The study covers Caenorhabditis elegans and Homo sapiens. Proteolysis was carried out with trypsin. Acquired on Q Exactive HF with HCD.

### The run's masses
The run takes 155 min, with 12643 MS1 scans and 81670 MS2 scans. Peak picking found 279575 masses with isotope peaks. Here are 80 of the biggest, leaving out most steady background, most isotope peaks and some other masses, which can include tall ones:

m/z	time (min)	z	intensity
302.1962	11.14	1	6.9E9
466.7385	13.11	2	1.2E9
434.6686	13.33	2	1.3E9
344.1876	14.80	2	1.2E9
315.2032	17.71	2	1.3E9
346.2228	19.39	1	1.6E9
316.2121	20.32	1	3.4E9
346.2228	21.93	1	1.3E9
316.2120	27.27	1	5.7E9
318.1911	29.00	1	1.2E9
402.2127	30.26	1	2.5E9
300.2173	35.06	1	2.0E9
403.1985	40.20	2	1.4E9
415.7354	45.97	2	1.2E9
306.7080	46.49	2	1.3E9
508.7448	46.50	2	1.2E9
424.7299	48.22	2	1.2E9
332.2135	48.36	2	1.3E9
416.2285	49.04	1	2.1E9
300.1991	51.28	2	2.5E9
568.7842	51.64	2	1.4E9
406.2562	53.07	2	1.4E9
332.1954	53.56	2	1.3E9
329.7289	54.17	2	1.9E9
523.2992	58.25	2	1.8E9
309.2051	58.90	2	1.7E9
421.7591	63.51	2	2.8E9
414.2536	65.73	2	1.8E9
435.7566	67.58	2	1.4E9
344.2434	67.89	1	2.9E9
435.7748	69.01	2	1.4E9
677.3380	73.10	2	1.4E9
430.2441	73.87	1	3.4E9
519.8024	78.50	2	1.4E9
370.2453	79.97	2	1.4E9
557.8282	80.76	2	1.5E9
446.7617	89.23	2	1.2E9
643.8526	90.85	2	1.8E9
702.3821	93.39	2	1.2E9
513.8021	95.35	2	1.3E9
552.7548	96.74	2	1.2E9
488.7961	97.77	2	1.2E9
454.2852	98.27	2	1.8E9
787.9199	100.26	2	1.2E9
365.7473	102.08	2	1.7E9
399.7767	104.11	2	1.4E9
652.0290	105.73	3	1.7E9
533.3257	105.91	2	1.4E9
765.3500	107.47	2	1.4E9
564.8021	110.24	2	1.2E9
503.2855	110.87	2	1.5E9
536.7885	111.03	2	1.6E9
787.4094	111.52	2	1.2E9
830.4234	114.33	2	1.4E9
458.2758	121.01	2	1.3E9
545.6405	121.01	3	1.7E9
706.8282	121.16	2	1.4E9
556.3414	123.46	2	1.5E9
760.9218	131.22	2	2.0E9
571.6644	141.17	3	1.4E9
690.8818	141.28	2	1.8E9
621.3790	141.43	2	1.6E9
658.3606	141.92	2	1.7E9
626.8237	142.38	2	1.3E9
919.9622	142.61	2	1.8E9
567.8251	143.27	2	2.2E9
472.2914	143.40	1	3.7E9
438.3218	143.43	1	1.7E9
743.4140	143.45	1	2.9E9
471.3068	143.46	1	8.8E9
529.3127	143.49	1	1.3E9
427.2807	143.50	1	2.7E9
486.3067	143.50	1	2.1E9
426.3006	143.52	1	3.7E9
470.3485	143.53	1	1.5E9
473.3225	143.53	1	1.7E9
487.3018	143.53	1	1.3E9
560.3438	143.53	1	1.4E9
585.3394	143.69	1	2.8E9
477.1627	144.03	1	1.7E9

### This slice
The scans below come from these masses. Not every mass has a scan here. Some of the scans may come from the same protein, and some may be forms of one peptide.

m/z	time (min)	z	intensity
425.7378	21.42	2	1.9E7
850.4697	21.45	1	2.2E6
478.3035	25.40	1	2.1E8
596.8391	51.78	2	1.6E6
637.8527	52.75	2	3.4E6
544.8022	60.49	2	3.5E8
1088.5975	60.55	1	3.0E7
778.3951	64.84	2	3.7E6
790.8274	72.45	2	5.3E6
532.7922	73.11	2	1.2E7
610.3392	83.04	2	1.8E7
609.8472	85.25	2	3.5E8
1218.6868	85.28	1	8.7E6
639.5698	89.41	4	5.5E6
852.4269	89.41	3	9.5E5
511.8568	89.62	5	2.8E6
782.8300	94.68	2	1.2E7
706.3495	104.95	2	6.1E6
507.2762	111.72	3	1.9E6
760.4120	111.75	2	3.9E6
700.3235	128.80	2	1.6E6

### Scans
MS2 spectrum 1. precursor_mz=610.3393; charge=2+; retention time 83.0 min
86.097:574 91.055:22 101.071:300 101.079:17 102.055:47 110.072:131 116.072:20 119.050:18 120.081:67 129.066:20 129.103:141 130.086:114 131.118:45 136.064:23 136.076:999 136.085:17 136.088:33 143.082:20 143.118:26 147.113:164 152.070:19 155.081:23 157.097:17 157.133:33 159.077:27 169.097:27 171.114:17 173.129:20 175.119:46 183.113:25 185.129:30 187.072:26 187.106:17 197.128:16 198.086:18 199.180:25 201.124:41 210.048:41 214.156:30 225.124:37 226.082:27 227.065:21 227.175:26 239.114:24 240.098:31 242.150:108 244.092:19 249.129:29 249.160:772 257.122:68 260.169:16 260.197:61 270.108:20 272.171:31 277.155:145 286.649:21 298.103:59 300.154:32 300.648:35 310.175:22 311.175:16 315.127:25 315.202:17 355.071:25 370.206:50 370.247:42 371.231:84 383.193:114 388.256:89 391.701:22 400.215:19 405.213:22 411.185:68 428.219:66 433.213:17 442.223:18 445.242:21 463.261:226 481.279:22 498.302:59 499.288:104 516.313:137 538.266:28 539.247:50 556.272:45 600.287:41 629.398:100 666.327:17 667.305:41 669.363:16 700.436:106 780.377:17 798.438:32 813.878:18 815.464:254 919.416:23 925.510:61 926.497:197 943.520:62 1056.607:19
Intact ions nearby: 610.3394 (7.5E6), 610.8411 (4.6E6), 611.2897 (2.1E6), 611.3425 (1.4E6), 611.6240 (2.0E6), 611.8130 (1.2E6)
Suggested sequence: YLQN(deam)AIQQLK, probability 99%
Ions assigned:
  136.08 imm. Y
  249.16 a2
  86.10 imm. L/I
  101.07 imm. Q
  815.46 y7
  926.50 y8-NH3
  147.11 y1
  277.16 b2
  129.10 y1-H2O
  516.31 y4
  130.09 y1-NH3
  242.15 internal-LQ
  700.44 y6
  499.29 y4-NH3
  629.40 y5
  388.26 y3
  371.23 y3-NH3
  257.12 internal-QQ
  943.52 y8
  260.20 y2
  498.30 y4-H2O
  370.21 internal-IQQ
  370.25 y3-H2O
  157.13 internal-AI-CO
  300.15 internal-N(deam)AI
  798.44 y7-NH3
  214.16 internal-LQ-CO
  185.13 internal-AI
  159.08 internal-N(deam)A-CO
  187.07 internal-N(deam)A
  315.13 internal-QN(deam)A
  405.21 b3
  1056.61 y9
  244.09 internal-QN(deam)
  315.20 y5²⁺

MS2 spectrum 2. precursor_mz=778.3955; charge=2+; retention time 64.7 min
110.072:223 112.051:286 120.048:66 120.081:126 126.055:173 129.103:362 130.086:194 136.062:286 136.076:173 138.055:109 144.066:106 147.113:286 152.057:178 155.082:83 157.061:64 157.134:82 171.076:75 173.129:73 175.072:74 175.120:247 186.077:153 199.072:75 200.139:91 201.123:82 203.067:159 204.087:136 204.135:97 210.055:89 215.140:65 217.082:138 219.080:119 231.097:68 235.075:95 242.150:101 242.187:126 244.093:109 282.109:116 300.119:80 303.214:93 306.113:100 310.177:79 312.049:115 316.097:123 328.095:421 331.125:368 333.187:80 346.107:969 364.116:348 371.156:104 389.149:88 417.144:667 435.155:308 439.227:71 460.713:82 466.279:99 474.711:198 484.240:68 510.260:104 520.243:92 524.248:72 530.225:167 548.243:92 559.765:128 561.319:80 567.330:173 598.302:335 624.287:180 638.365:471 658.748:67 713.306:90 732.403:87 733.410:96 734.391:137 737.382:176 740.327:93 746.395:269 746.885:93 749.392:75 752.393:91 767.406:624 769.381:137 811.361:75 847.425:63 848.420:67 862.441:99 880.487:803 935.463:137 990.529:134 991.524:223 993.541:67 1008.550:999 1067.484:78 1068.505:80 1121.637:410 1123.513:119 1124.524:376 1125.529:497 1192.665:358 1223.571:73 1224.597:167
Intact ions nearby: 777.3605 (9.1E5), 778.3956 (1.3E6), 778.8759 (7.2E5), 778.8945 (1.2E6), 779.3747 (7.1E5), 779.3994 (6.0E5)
Suggested sequence: ESM(ox)ALQLEATYRK, probability 99%
Ions assigned:
  1008.55 y8
  346.11 b3-H2O
  880.49 y7
  417.14 b4-H2O
  767.41 y6
  638.37 y5
  1121.64 y9
  129.10 y1-H2O
  1192.67 y10
  364.12 b3
  435.16 b4
  147.11 y1
  746.40 precursor-CH4SO²⁺
  991.52 y8-NH3
  130.09 y1-NH3
  567.33 y4
  136.08 imm. Y
  530.23 b5-H2O
  217.08 b2
  769.38 precursor-H2O²⁺
  990.53 y8-H2O
  219.08 internal-M(ox)A
  371.16 b4-CH4SO
  242.15 internal-LQ
  306.11 internal-SM(ox)A
  466.28 y3
  235.08 internal-SM(ox)
  303.21 y2
  548.24 b5
  520.24 a5
  561.32 y9²⁺
  300.12 b3-CH4SO
  199.07 b2-H2O
  749.39 y6-H2O
  484.24 b5-CH4SO

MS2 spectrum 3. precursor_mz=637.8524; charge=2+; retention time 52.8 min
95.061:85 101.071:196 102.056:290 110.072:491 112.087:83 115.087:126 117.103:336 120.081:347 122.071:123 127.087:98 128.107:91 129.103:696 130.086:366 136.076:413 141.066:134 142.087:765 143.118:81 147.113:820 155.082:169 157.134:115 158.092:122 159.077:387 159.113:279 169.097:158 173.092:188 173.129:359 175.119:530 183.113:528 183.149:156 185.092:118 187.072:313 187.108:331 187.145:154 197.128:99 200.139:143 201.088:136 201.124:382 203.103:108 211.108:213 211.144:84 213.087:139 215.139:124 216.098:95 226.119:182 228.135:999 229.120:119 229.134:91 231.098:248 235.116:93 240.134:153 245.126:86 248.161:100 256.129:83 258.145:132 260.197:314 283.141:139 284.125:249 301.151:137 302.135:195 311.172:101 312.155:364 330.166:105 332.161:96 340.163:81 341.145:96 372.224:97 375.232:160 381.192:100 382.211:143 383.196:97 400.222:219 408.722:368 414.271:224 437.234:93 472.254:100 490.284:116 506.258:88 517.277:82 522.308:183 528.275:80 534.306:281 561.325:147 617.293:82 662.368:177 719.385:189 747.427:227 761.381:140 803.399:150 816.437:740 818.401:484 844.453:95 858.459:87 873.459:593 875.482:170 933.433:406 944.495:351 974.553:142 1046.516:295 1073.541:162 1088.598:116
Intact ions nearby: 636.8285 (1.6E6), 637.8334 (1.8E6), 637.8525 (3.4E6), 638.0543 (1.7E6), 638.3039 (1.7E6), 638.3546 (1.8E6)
Suggested sequence: K(cm)NVQSVATELK, probability 75%
Ions assigned:
  147.11 y1
  129.10 y1-H2O
  130.09 y1-NH3
  260.20 y2
  102.06 imm. E
  159.11 a1
  284.13 b2-NH3
  747.43 y7
  400.22 b3
  101.07 imm. Q
  875.48 y8
  561.33 y5
  382.21 b3-H2O
  974.55 y9
  283.14 b2-H2O
  301.15 b2
  490.28 y4
  1088.60 y10
  383.20 b3-NH3
  372.22 a3
  858.46 y8-NH3
  528.28 b4

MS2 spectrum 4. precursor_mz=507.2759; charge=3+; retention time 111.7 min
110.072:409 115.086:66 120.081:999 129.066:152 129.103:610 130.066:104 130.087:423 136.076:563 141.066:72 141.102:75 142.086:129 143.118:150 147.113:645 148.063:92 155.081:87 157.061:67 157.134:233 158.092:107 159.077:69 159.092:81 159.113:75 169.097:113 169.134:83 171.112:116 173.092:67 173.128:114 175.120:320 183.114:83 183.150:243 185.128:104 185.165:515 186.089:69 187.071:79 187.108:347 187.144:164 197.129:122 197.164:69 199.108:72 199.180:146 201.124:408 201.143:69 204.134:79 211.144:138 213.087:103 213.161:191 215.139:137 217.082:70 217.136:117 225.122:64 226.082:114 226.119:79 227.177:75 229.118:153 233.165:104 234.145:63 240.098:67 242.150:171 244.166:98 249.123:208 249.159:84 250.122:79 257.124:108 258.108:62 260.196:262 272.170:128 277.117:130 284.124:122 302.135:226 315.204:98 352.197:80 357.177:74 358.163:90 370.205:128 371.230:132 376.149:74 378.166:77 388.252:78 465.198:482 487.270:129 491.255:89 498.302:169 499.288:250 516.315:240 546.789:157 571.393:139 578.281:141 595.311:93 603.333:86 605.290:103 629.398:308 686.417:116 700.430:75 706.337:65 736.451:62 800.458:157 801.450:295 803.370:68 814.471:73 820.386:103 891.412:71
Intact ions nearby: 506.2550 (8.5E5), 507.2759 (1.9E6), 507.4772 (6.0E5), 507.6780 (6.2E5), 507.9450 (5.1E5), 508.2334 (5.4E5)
Compared with scan 1, this peptide measures about 300.14 Da heavier. The peaks in common include that scan's y1, y2, y3, y4, y5, y5²⁺ and y6.
Suggested sequence: DK(cm)YLQNAIQQLK, probability 75%
Ions assigned:
  147.11 y1
  129.10 y1-H2O
  136.08 imm. Y
  465.20 b3
  130.09 y1-NH3
  629.40 y5
  260.20 y2
  499.29 y4-NH3
  516.32 y4
  302.14 b2
  498.30 y4-H2O
  578.28 b4
  371.23 y3-NH3
  370.21 internal-IQQ
  284.12 b2-H2O
  820.39 b6
  315.20 y5²⁺
  388.25 y3
  700.43 y6
  814.47 y7
  891.41 b7
  803.37 b6-NH3
  706.34 b5

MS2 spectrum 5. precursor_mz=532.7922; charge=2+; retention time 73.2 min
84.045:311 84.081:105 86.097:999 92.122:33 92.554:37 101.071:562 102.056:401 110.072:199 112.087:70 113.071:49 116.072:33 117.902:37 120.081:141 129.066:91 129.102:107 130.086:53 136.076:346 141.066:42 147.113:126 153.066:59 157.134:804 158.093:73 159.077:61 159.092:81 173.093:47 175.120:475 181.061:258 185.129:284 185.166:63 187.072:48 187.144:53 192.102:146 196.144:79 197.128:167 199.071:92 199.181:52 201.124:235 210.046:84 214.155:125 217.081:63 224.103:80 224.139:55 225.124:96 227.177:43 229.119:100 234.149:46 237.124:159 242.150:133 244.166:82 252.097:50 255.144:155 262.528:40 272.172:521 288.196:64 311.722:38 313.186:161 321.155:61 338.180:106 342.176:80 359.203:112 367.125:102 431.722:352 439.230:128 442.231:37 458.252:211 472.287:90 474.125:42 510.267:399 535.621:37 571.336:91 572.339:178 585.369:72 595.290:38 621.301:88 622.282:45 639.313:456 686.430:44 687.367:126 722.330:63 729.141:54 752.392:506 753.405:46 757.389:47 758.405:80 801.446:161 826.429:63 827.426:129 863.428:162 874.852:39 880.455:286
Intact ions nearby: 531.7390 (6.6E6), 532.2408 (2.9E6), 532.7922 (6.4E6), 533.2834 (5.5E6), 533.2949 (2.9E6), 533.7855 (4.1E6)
Suggested sequence: ALQLEATYR, probability 99%
Ions assigned:
  86.10 imm. L/I
  157.13 a2
  101.07 imm. Q
  752.39 y6
  175.12 y1
  639.31 y5
  102.06 imm. E
  510.27 y4
  431.72 y7-H2O²⁺
  136.08 imm. Y
  84.05 imm. E-H2O
  880.46 y7
  185.13 b2
  863.43 y7-NH3
  313.19 b3
  242.15 internal-LQ
  439.23 y3
  214.16 internal-LQ-CO
  338.18 y2
  621.30 y5-H2O
  158.09 y1-NH3
  112.09 imm. R-NH3
  321.16 y2-NH3
  173.09 internal-AT
  622.28 y5-NH3
  442.23 internal-QLEA

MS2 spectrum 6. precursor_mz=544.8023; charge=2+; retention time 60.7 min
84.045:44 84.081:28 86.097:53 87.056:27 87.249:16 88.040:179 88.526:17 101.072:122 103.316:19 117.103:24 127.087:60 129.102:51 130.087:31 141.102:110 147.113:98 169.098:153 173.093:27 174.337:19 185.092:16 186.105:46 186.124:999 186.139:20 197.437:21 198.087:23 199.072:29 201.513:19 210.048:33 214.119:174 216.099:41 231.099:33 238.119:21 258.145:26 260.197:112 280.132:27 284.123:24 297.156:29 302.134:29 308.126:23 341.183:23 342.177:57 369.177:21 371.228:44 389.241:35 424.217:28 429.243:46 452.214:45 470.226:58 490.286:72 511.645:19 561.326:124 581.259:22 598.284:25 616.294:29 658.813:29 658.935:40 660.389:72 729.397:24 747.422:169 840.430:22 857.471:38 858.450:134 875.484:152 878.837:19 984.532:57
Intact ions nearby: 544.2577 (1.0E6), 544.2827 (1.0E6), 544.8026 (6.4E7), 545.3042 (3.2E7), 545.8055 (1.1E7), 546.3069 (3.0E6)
Suggested sequence: NVQSVATELK, probability 99%
Ions assigned:
  186.12 a2
  214.12 b2
  747.42 y7
  875.48 y8
  858.45 y8-NH3
  561.33 y5
  101.07 imm. Q
  260.20 y2
  147.11 y1
  660.39 y6
  490.29 y4
  342.18 b3
  86.10 imm. L/I
  129.10 y1-H2O
  429.24 y8-H2O²⁺
  84.05 imm. E-H2O
  371.23 y3-H2O
  216.10 internal-QS
  857.47 y8-H2O
  389.24 y3
  231.10 internal-TE
  130.09 y1-NH3
  302.13 internal-ATE
  84.08 imm. K-NH3
  173.09 internal-AT
  87.06 a1
  258.15 internal-SVA
  284.12 internal-ATE-H2O
  198.09 internal-QS-H2O

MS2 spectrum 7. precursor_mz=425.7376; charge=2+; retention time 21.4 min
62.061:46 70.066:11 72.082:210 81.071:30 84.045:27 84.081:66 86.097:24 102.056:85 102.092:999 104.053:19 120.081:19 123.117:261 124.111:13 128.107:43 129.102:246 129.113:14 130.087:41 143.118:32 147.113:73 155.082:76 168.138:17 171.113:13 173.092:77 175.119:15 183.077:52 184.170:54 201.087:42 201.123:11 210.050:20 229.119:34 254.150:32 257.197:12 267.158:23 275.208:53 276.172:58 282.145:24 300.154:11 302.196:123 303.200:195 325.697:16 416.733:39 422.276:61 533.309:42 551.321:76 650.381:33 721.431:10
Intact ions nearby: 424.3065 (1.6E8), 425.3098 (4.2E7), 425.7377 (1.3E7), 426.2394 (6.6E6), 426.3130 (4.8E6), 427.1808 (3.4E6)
Suggested sequence: EAVEFKK, probability 99%
Ions assigned:
  129.10 y1-H2O
  72.08 imm. V
  102.06 a1
  173.09 a2
  551.32 y4
  147.11 y1
  84.08 imm. K-NH3
  422.28 y3
  275.21 y2
  183.08 b2-H2O
  533.31 y4-H2O
  201.09 b2
  130.09 y1-NH3
  416.73 precursor-H2O²⁺
  650.38 y5
  84.05 imm. E-H2O
  282.15 b3-H2O
  267.16 y4-H2O²⁺
  120.08 imm. F
  325.70 y5²⁺
  257.20 y2-H2O
  300.15 b3
  721.43 y6

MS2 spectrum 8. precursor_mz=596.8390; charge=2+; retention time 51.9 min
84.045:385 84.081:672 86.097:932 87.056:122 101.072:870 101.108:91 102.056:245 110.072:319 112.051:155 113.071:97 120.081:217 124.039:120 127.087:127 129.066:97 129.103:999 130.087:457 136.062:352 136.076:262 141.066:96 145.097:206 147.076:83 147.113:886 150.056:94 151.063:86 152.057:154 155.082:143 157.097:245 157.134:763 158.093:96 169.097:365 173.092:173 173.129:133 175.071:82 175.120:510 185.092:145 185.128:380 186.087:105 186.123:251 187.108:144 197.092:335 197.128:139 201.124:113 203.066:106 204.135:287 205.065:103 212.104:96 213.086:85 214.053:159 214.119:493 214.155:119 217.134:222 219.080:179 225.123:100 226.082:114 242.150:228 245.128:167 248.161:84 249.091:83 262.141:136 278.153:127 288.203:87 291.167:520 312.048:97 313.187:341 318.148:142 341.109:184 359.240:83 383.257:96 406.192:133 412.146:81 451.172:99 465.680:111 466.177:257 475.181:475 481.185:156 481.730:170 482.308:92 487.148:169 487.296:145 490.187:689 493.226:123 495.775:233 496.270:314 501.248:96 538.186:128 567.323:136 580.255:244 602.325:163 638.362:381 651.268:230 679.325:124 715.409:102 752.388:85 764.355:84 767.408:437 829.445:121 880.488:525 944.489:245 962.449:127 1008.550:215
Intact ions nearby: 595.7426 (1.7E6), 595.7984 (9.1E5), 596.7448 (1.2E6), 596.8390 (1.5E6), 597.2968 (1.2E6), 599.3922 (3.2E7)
Against scan 5, this peptide measures about 128.09 Da heavier. Recurring here: scan 5's b2 and b3. Shifted by that mass: scan 5's y3 to 567.32 (y4 here), y4 to 638.36 (y5 here), y5 to 767.41 (y6 here), y6 to 880.49 (y7 here), y7 to 1008.55 (y8 here).
Suggested sequence: ALQLEATYRK, probability 99%
Ions assigned:
  129.10 y1-H2O
  86.10 imm. L/I
  147.11 y1
  101.07 imm. Q
  157.13 a2
  84.08 imm. K-NH3
  880.49 y7
  130.09 y1-NH3
  767.41 y6
  84.05 imm. E-H2O
  638.36 y5
  185.13 b2
  313.19 b3
  496.27 y8-NH3²⁺
  136.08 imm. Y
  102.06 imm. E
  495.78 y8-H2O²⁺
  1008.55 y8
  567.32 y4
  101.11 imm. K

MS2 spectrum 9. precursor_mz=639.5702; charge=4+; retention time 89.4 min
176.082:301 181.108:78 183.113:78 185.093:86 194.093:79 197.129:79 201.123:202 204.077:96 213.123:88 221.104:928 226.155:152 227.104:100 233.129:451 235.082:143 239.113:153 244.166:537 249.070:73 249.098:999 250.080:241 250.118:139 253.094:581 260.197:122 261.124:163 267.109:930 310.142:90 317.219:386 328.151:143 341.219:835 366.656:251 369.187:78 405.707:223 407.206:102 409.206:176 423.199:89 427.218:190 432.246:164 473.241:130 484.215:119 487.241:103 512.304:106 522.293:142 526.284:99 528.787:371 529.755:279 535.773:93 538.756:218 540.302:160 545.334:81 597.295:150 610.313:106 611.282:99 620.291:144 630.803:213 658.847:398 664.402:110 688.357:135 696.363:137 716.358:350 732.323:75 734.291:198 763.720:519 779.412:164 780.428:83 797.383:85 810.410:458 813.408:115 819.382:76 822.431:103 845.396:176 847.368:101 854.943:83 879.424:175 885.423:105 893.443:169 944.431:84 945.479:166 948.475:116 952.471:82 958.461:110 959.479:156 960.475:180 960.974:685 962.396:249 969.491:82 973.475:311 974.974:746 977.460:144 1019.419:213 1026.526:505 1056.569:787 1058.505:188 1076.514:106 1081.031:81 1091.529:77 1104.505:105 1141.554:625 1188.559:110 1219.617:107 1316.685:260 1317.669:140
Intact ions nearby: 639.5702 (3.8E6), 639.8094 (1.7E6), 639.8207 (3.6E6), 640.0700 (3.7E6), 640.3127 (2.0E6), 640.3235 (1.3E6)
Suggested sequence: EHPDRDLVNYPYPARPMYPPK, probability 90%
Ions assigned:
  249.10 b2-H2O
  267.11 b2
  341.22 y3
  1056.57 y9
  960.97 b16²⁺
  244.17 y2
  763.72 y19³⁺
  658.85 y11²⁺
  528.79 y9²⁺
  716.36 internal-PARPMY
  529.76 b9-H2O²⁺
  1316.69 y11
  366.66 b6-H2O²⁺
  538.76 b9²⁺
  1058.51 b9-H2O
  845.40 b7-H2O
  239.11 a2
  226.16 y2-H2O
  597.30 internal-PDRDL
  620.29 b10²⁺
  696.36 internal-PDRDLV
  484.22 internal-PDRD
  610.31 y10²⁺
  1076.51 b9
  611.28 b10-H2O²⁺
  423.20 b7-H2O²⁺
  369.19 internal-PDR

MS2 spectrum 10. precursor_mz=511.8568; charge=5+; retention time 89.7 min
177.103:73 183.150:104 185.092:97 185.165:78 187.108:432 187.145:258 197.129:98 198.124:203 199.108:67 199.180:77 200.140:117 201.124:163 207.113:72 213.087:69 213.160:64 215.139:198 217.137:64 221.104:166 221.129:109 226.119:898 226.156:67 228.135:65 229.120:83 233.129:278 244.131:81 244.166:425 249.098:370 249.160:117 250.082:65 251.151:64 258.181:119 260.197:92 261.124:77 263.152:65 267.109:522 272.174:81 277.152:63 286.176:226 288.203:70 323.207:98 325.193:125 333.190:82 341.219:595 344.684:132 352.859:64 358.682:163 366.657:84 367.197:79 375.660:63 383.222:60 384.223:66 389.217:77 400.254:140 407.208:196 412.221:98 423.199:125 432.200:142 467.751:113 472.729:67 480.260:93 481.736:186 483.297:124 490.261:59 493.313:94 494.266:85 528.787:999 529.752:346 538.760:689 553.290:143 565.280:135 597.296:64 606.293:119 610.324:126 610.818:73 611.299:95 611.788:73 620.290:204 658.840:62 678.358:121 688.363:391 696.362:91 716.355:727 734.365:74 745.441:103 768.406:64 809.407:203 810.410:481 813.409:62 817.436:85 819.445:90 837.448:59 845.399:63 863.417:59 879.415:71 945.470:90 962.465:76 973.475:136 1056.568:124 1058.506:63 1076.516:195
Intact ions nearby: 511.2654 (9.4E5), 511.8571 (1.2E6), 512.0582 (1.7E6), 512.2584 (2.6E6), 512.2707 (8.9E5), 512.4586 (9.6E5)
The same neutral mass as scan 9, in a different charge state and at about the same time. Shared peaks include that scan's b9²⁺, b10²⁺, y2, y3, y9, y9²⁺, y10²⁺ and y11²⁺.
Suggested sequence: EHPDRDLVNYPYPARPMYPPK, probability 99%
Ions assigned:
  528.79 y9²⁺
  716.36 internal-PARPMY
  538.76 b9²⁺
  341.22 y3
  267.11 b2
  244.17 y2
  249.10 b2-H2O
  529.75 b9-H2O²⁺
  620.29 b10²⁺
  809.41 y20³⁺
  407.21 y10³⁺
  1076.52 b9
  481.74 b8²⁺
  553.29 internal-PARPM
  432.20 b7²⁺
  610.32 y10²⁺
  423.20 b7-H2O²⁺
  1056.57 y9
  323.21 y3-H2O
  480.26 y8²⁺
  696.36 internal-PDRDLV
  366.66 b6-H2O²⁺
  244.13 y4-NH3²⁺
  962.47 b8
  611.79 b10-NH3²⁺
  226.16 y2-H2O
  472.73 b8-H2O²⁺
  352.86 y9³⁺
  597.30 internal-PDRDL
  845.40 b7-H2O
  1058.51 b9-H2O
  375.66 b6²⁺
  658.84 y11²⁺

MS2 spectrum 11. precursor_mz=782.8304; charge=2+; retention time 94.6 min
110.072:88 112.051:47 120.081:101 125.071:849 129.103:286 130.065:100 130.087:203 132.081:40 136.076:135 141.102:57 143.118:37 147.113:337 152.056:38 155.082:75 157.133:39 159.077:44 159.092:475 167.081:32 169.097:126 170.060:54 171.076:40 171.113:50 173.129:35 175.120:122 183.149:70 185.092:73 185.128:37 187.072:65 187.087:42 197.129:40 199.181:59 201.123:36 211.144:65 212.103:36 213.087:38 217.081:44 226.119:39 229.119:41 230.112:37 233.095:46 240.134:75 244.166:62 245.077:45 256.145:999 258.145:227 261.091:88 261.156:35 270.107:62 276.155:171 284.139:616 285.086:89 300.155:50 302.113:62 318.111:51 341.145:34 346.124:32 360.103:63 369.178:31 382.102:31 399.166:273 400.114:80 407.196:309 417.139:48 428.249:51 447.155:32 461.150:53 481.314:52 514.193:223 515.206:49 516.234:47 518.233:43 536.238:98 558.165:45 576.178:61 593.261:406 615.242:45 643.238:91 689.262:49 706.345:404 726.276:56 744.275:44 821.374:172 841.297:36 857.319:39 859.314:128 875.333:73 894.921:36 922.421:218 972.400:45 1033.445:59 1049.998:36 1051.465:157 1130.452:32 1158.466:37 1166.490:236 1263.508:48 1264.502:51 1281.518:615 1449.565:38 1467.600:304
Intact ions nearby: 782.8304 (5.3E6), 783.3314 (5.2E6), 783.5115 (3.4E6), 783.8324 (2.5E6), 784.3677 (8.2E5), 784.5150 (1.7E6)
Suggested sequence: PWDDETDLGEMEK, probability 99%
Ions assigned:
  256.15 a2
  284.14 b2
  1281.52 y11
  159.09 imm. W
  593.26 y5
  706.35 y6
  147.11 y1
  407.20 y3
  1467.60 y12
  129.10 y1-H2O
  399.17 b3
  1166.49 y10
  258.15 y2-H2O
  514.19 b4
  922.42 y8
  130.09 y1-NH3
  821.37 y7
  276.16 y2
  1051.47 y9
  859.31 b7
  536.24 y4
  643.24 b5
  261.09 internal-EM
  187.07 internal-GE
  360.10 internal-DDE
  302.11 internal-WD
  1033.45 y9-H2O
  726.28 b6-H2O
  461.15 internal-DDET
  318.11 internal-GEM
  1264.50 y11-NH3
  171.11 internal-LG
  300.16 internal-LGE
  1263.51 y11-H2O
  417.14 internal-WDD
  233.10 internal-EM-CO
  972.40 b8
  245.08 internal-DE
  615.24 a5
  159.08 internal-GE-CO
  217.08 internal-TD
  518.23 y4-H2O
  229.12 internal-DL
  1158.47 b10
  143.12 internal-LG-CO
  841.30 b7-H2O
  201.12 internal-DL-CO
  346.12 internal-DET
  447.16 internal-GEME

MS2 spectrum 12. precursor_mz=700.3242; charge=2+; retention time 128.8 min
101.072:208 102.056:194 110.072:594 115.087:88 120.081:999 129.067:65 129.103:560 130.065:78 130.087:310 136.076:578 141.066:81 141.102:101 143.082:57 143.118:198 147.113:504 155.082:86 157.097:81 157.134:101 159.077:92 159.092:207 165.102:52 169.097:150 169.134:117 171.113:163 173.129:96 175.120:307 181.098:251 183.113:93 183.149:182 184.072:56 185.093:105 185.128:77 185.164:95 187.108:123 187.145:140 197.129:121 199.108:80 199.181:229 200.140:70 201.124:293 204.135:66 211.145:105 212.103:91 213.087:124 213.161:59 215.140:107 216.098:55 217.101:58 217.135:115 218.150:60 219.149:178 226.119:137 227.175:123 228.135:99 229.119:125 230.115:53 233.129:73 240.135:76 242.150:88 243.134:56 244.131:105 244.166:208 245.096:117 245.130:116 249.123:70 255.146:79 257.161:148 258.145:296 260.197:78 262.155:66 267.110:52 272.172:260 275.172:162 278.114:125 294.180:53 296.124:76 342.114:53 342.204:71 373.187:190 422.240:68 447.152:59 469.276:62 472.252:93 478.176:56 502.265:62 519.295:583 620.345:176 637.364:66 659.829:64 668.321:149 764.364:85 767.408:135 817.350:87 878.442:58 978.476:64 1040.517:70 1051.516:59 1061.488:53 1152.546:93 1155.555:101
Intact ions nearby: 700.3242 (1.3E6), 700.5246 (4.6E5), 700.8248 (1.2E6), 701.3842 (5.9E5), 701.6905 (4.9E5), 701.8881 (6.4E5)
Suggested sequence: M(ox)PDSWFTPFQK, probability 90%; alternatively MP(ox)DSWFTPFQK, probability 5%
These differ only in where the modification sits.
Ions assigned, assuming the first:
  120.08 imm. F
  519.30 y4
  129.10 y1-H2O
  147.11 y1
  130.09 y1-NH3
  258.15 y2-NH3
  181.10 b2-CH4SO
  101.07 imm. Q
  159.09 imm. W
  373.19 internal-PFQ
  620.35 y5
  275.17 y2
  668.32 precursor-CH4SO²⁺
  257.16 y2-H2O
  767.41 y6
  245.10 b2
  1155.56 y9
  817.35 b7-CH4SO
  296.12 b3-CH4SO
  1040.52 y8
  422.24 y3
  502.27 y4-NH3
  447.15 b4
  217.10 a2
  342.11 b3-H2O

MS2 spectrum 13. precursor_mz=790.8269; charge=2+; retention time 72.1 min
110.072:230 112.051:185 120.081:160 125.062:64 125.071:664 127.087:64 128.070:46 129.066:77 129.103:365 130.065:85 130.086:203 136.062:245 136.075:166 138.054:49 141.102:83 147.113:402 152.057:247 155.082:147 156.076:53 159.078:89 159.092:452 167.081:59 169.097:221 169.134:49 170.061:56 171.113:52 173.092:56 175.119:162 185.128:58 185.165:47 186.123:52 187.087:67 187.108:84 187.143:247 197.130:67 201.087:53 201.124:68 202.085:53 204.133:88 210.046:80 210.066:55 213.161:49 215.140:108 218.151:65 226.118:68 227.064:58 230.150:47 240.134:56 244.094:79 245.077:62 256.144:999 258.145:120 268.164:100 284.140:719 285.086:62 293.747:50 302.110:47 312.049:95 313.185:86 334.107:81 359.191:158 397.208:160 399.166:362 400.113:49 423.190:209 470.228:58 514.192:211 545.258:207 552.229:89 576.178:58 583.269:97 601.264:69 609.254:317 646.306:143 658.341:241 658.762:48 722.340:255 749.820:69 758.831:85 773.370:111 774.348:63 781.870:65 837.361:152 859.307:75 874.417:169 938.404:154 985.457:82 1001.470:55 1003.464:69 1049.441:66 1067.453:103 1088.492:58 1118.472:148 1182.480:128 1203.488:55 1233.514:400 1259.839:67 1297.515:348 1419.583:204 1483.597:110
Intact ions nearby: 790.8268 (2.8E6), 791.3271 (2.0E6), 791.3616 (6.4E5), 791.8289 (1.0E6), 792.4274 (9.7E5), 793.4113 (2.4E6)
Relative to scan 11, the neutral mass is about 15.99 Da heavier. Recurring here: that scan's b2, b3, b4, b7 and y1. Moved by the same mass: that scan's y3 to 423.19, y4 to 552.23, y5 to 609.25, y6 to 722.34, y7 to 837.36.
Suggested sequence: PWDDETDLGEM(ox)EK, probability 99%
Ions assigned:
  256.14 a2
  284.14 b2
  159.09 imm. W
  147.11 y1
  1233.51 y11-CH4SO
  129.10 y1-H2O
  399.17 b3
  1297.52 y11
  609.25 y5
  722.34 y6
  658.34 y6-CH4SO
  514.19 b4
  423.19 y3
  545.26 y5-CH4SO
  1419.58 y12-CH4SO
  130.09 y1-NH3
  874.42 y8-CH4SO
  359.19 y3-CH4SO
  938.40 y8
  837.36 y7
  1182.48 y10
  258.15 y2-H2O
  773.37 y7-CH4SO
  1483.60 y12
  1067.45 y9
  552.23 y4
  334.11 internal-GEM(ox)
  859.31 b7
  1049.44 y9-H2O

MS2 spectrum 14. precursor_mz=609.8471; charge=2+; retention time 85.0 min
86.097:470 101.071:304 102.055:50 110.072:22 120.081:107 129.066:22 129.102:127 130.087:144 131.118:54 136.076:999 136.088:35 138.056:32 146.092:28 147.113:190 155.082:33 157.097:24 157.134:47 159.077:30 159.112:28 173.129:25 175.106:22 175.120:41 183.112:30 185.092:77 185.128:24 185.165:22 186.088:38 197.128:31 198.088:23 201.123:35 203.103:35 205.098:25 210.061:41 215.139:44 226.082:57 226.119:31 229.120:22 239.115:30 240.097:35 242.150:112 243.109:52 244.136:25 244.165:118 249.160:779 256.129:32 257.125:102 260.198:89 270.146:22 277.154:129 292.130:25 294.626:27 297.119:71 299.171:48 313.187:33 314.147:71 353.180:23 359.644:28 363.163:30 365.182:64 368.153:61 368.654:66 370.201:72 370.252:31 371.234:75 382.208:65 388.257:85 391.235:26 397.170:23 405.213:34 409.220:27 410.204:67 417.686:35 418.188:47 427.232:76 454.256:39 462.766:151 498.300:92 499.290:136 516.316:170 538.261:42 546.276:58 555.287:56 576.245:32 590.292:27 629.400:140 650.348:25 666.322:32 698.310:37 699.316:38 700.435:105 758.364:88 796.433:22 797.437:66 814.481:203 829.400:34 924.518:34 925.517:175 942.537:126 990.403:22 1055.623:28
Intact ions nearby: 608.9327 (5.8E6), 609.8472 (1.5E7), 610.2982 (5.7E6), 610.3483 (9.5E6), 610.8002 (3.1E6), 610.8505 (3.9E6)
Against scan 1, this peptide measures about 0.98 Da lighter. Recurring here: that scan's b2, b3, y1, y2, y3, y4, y5 and y6. Moved by the same mass: scan 1's y7 to 814.48, y8 to 942.54, y9 to 1055.62.
Suggested sequence: YLQNAIQQLK, probability 99%
Ions assigned:
  136.08 imm. Y
  249.16 a2
  86.10 imm. L/I
  101.07 imm. Q
  814.48 y7
  147.11 y1
  925.52 y8-NH3
  516.32 y4
  130.09 y1-NH3
  629.40 y5
  499.29 y4-NH3
  277.15 b2
  129.10 y1-H2O
  942.54 y8
  242.15 internal-LQ
  700.44 y6
  257.13 internal-QQ
  260.20 y2
  388.26 y3
  427.23 internal-LQNA
  371.23 y3-NH3
  314.15 internal-QNA
  243.11 internal-QN
  299.17 internal-NAI
  157.13 internal-AI-CO
  186.09 internal-NA
  405.21 b3
  313.19 internal-AIQ
  1055.62 y9
  590.29 b5
  185.13 internal-AI

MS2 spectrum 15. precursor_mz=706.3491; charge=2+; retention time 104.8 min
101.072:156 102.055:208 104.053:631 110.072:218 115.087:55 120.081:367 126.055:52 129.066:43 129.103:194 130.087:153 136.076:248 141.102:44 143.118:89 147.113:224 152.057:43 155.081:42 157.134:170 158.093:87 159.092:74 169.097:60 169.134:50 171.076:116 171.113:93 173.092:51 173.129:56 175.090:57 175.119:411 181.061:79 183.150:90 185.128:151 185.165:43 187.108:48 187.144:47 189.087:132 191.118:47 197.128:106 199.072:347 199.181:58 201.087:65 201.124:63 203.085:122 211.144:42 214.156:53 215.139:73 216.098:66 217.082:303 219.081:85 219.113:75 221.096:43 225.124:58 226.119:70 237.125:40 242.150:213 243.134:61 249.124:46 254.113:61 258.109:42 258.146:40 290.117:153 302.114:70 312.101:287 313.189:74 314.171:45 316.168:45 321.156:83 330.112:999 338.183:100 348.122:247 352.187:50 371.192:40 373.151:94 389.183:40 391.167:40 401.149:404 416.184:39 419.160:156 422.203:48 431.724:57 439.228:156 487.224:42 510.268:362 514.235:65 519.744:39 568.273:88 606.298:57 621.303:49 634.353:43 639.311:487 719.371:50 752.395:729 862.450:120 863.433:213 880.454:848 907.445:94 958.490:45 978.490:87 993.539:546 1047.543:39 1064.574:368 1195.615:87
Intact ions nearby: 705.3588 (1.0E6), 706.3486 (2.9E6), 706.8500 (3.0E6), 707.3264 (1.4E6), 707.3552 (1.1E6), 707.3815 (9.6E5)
Relative to scan 5, the neutral mass is about 347.11 Da heavier. Recurring here: that scan's y1, y2, y3, y4, y5, y6 and y7.
Suggested sequence: ESMALQLEATYR, probability 99%
Ions assigned:
  330.11 b3-H2O
  880.45 y7
  752.40 y6
  104.05 imm. M
  993.54 y8
  639.31 y5
  175.12 y1
  401.15 b4-H2O
  1064.57 y9
  510.27 y4
  199.07 b2-H2O
  217.08 b2
  136.08 imm. Y
  348.12 b3
  242.15 internal-LQ
  863.43 y7-NH3
  102.06 a1
  157.13 internal-AL-CO
  439.23 y3
  101.07 imm. Q
  419.16 b4
  290.12 internal-SMA
  185.13 internal-AL
  189.09 a2
  203.09 internal-MA
  862.45 y7-H2O
  338.18 y2
  158.09 y1-NH3
  1195.62 y10
  219.08 internal-SM
  321.16 y2-NH3
  313.19 internal-ALQ
  215.14 internal-LE-CO
  201.09 internal-EA
  514.24 b5-H2O
  243.13 internal-LE
  225.12 internal-LE-H2O
  431.72 y7-H2O²⁺
  175.09 internal-MA-CO
  214.16 internal-LQ-CO
  173.09 internal-AT
  621.30 y5-H2O
  422.20 y3-NH3
  316.17 internal-MAL
  314.17 internal-LEA
  155.08 internal-AT-H2O
  371.19 internal-QLE
  391.17 a4
  1047.54 y9-NH3

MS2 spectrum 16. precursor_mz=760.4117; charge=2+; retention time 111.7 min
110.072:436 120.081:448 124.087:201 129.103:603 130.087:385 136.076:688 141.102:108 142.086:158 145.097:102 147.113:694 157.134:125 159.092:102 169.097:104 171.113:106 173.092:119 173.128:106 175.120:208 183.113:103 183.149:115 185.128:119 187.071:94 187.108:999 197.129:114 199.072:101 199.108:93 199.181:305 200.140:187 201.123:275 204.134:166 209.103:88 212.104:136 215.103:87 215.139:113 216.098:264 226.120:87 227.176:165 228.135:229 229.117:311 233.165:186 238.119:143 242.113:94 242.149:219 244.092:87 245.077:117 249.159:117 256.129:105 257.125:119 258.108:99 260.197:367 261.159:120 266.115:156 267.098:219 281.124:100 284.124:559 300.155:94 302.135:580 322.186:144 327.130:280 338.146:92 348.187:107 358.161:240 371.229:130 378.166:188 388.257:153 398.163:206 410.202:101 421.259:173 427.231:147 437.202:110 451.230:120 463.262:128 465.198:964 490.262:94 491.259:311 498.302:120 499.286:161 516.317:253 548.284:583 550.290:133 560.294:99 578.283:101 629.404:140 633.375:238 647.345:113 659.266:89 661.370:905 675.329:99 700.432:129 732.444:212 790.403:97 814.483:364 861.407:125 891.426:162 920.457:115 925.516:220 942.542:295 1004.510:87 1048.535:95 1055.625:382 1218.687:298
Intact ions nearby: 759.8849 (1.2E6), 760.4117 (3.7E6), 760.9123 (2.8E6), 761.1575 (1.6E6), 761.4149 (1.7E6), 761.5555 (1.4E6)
Against scan 14, the neutral mass is about 301.13 Da heavier. The peaks in common include scan 14's y2, y3, y4, y5, y6, y7, y8 and y9. Shifted by that mass: scan 14's b2 to 578.28 (b4 here), b5 to 891.43 (b7 here).
Suggested sequence: DK(cm)YLQNAIQQLK, probability 75%
Ions assigned:
  465.20 b3
  147.11 y1
  136.08 imm. Y
  129.10 y1-H2O
  302.14 b2
  284.12 b2-H2O
  130.09 y1-NH3
  1055.63 y9
  260.20 y2
  814.48 y7
  1218.69 y10
  942.54 y8
  516.32 y4
  925.52 y8-NH3
  891.43 b7
  499.29 y4-NH3
  388.26 y3
  427.23 internal-LQNA
  629.40 y5
  550.29 a4
  371.23 y3-NH3
  700.43 y6
  463.26 y8-NH3²⁺
  498.30 y4-H2O
  437.20 a3
  578.28 b4
  1004.51 b8

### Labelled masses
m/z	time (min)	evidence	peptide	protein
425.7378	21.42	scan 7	EAVEFKK	asb-2
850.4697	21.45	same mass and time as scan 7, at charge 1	EAVEFKK	asb-2
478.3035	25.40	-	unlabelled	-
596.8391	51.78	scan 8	ALQLEATYRK	asb-2
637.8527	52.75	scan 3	K(cm)NVQSVATELK (uncertain)	asb-2, if the peptide is right
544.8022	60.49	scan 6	NVQSVATELK	asb-2
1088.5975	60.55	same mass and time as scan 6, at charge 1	NVQSVATELK	asb-2
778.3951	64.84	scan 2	ESM(ox)ALQLEATYRK	asb-2
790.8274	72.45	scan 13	PWDDETDLGEM(ox)EK	eef-1B.2 (or a close relative)
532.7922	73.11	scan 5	ALQLEATYR	asb-2
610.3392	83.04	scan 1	YLQN(deam)AIQQLK	asb-2
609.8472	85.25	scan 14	YLQNAIQQLK	asb-2
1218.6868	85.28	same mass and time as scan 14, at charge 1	YLQNAIQQLK	asb-2
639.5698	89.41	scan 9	EHPDRDLVNYPYPARPMYPPK	asb-2
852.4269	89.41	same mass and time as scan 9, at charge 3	EHPDRDLVNYPYPARPMYPPK	asb-2
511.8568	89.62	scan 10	EHPDRDLVNYPYPARPMYPPK	asb-2
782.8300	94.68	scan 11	PWDDETDLGEMEK	eef-1B.2 (or a close relative)
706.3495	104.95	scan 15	ESMALQLEATYR	asb-2
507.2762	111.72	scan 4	DK(cm)YLQNAIQQLK (uncertain)	asb-2, if the peptide is right
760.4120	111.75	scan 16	DK(cm)YLQNAIQQLK (uncertain)	asb-2, if the peptide is right
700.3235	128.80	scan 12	M(ox)PDSWFTPFQK (site uncertain)	asb-2

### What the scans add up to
- Scans 1, 2, 5, 6, 7, 8, 9, 10, 12, 14 and 15: 9 peptides of ATP synthase F(0) complex subunit B2, mitochondrial (asb-2, Q19126). These scans cover residues 86-106, 112-122, 198-204, 226-248 and 290-299 of its 305 residues. Scans 3, 4 and 16 may belong here too.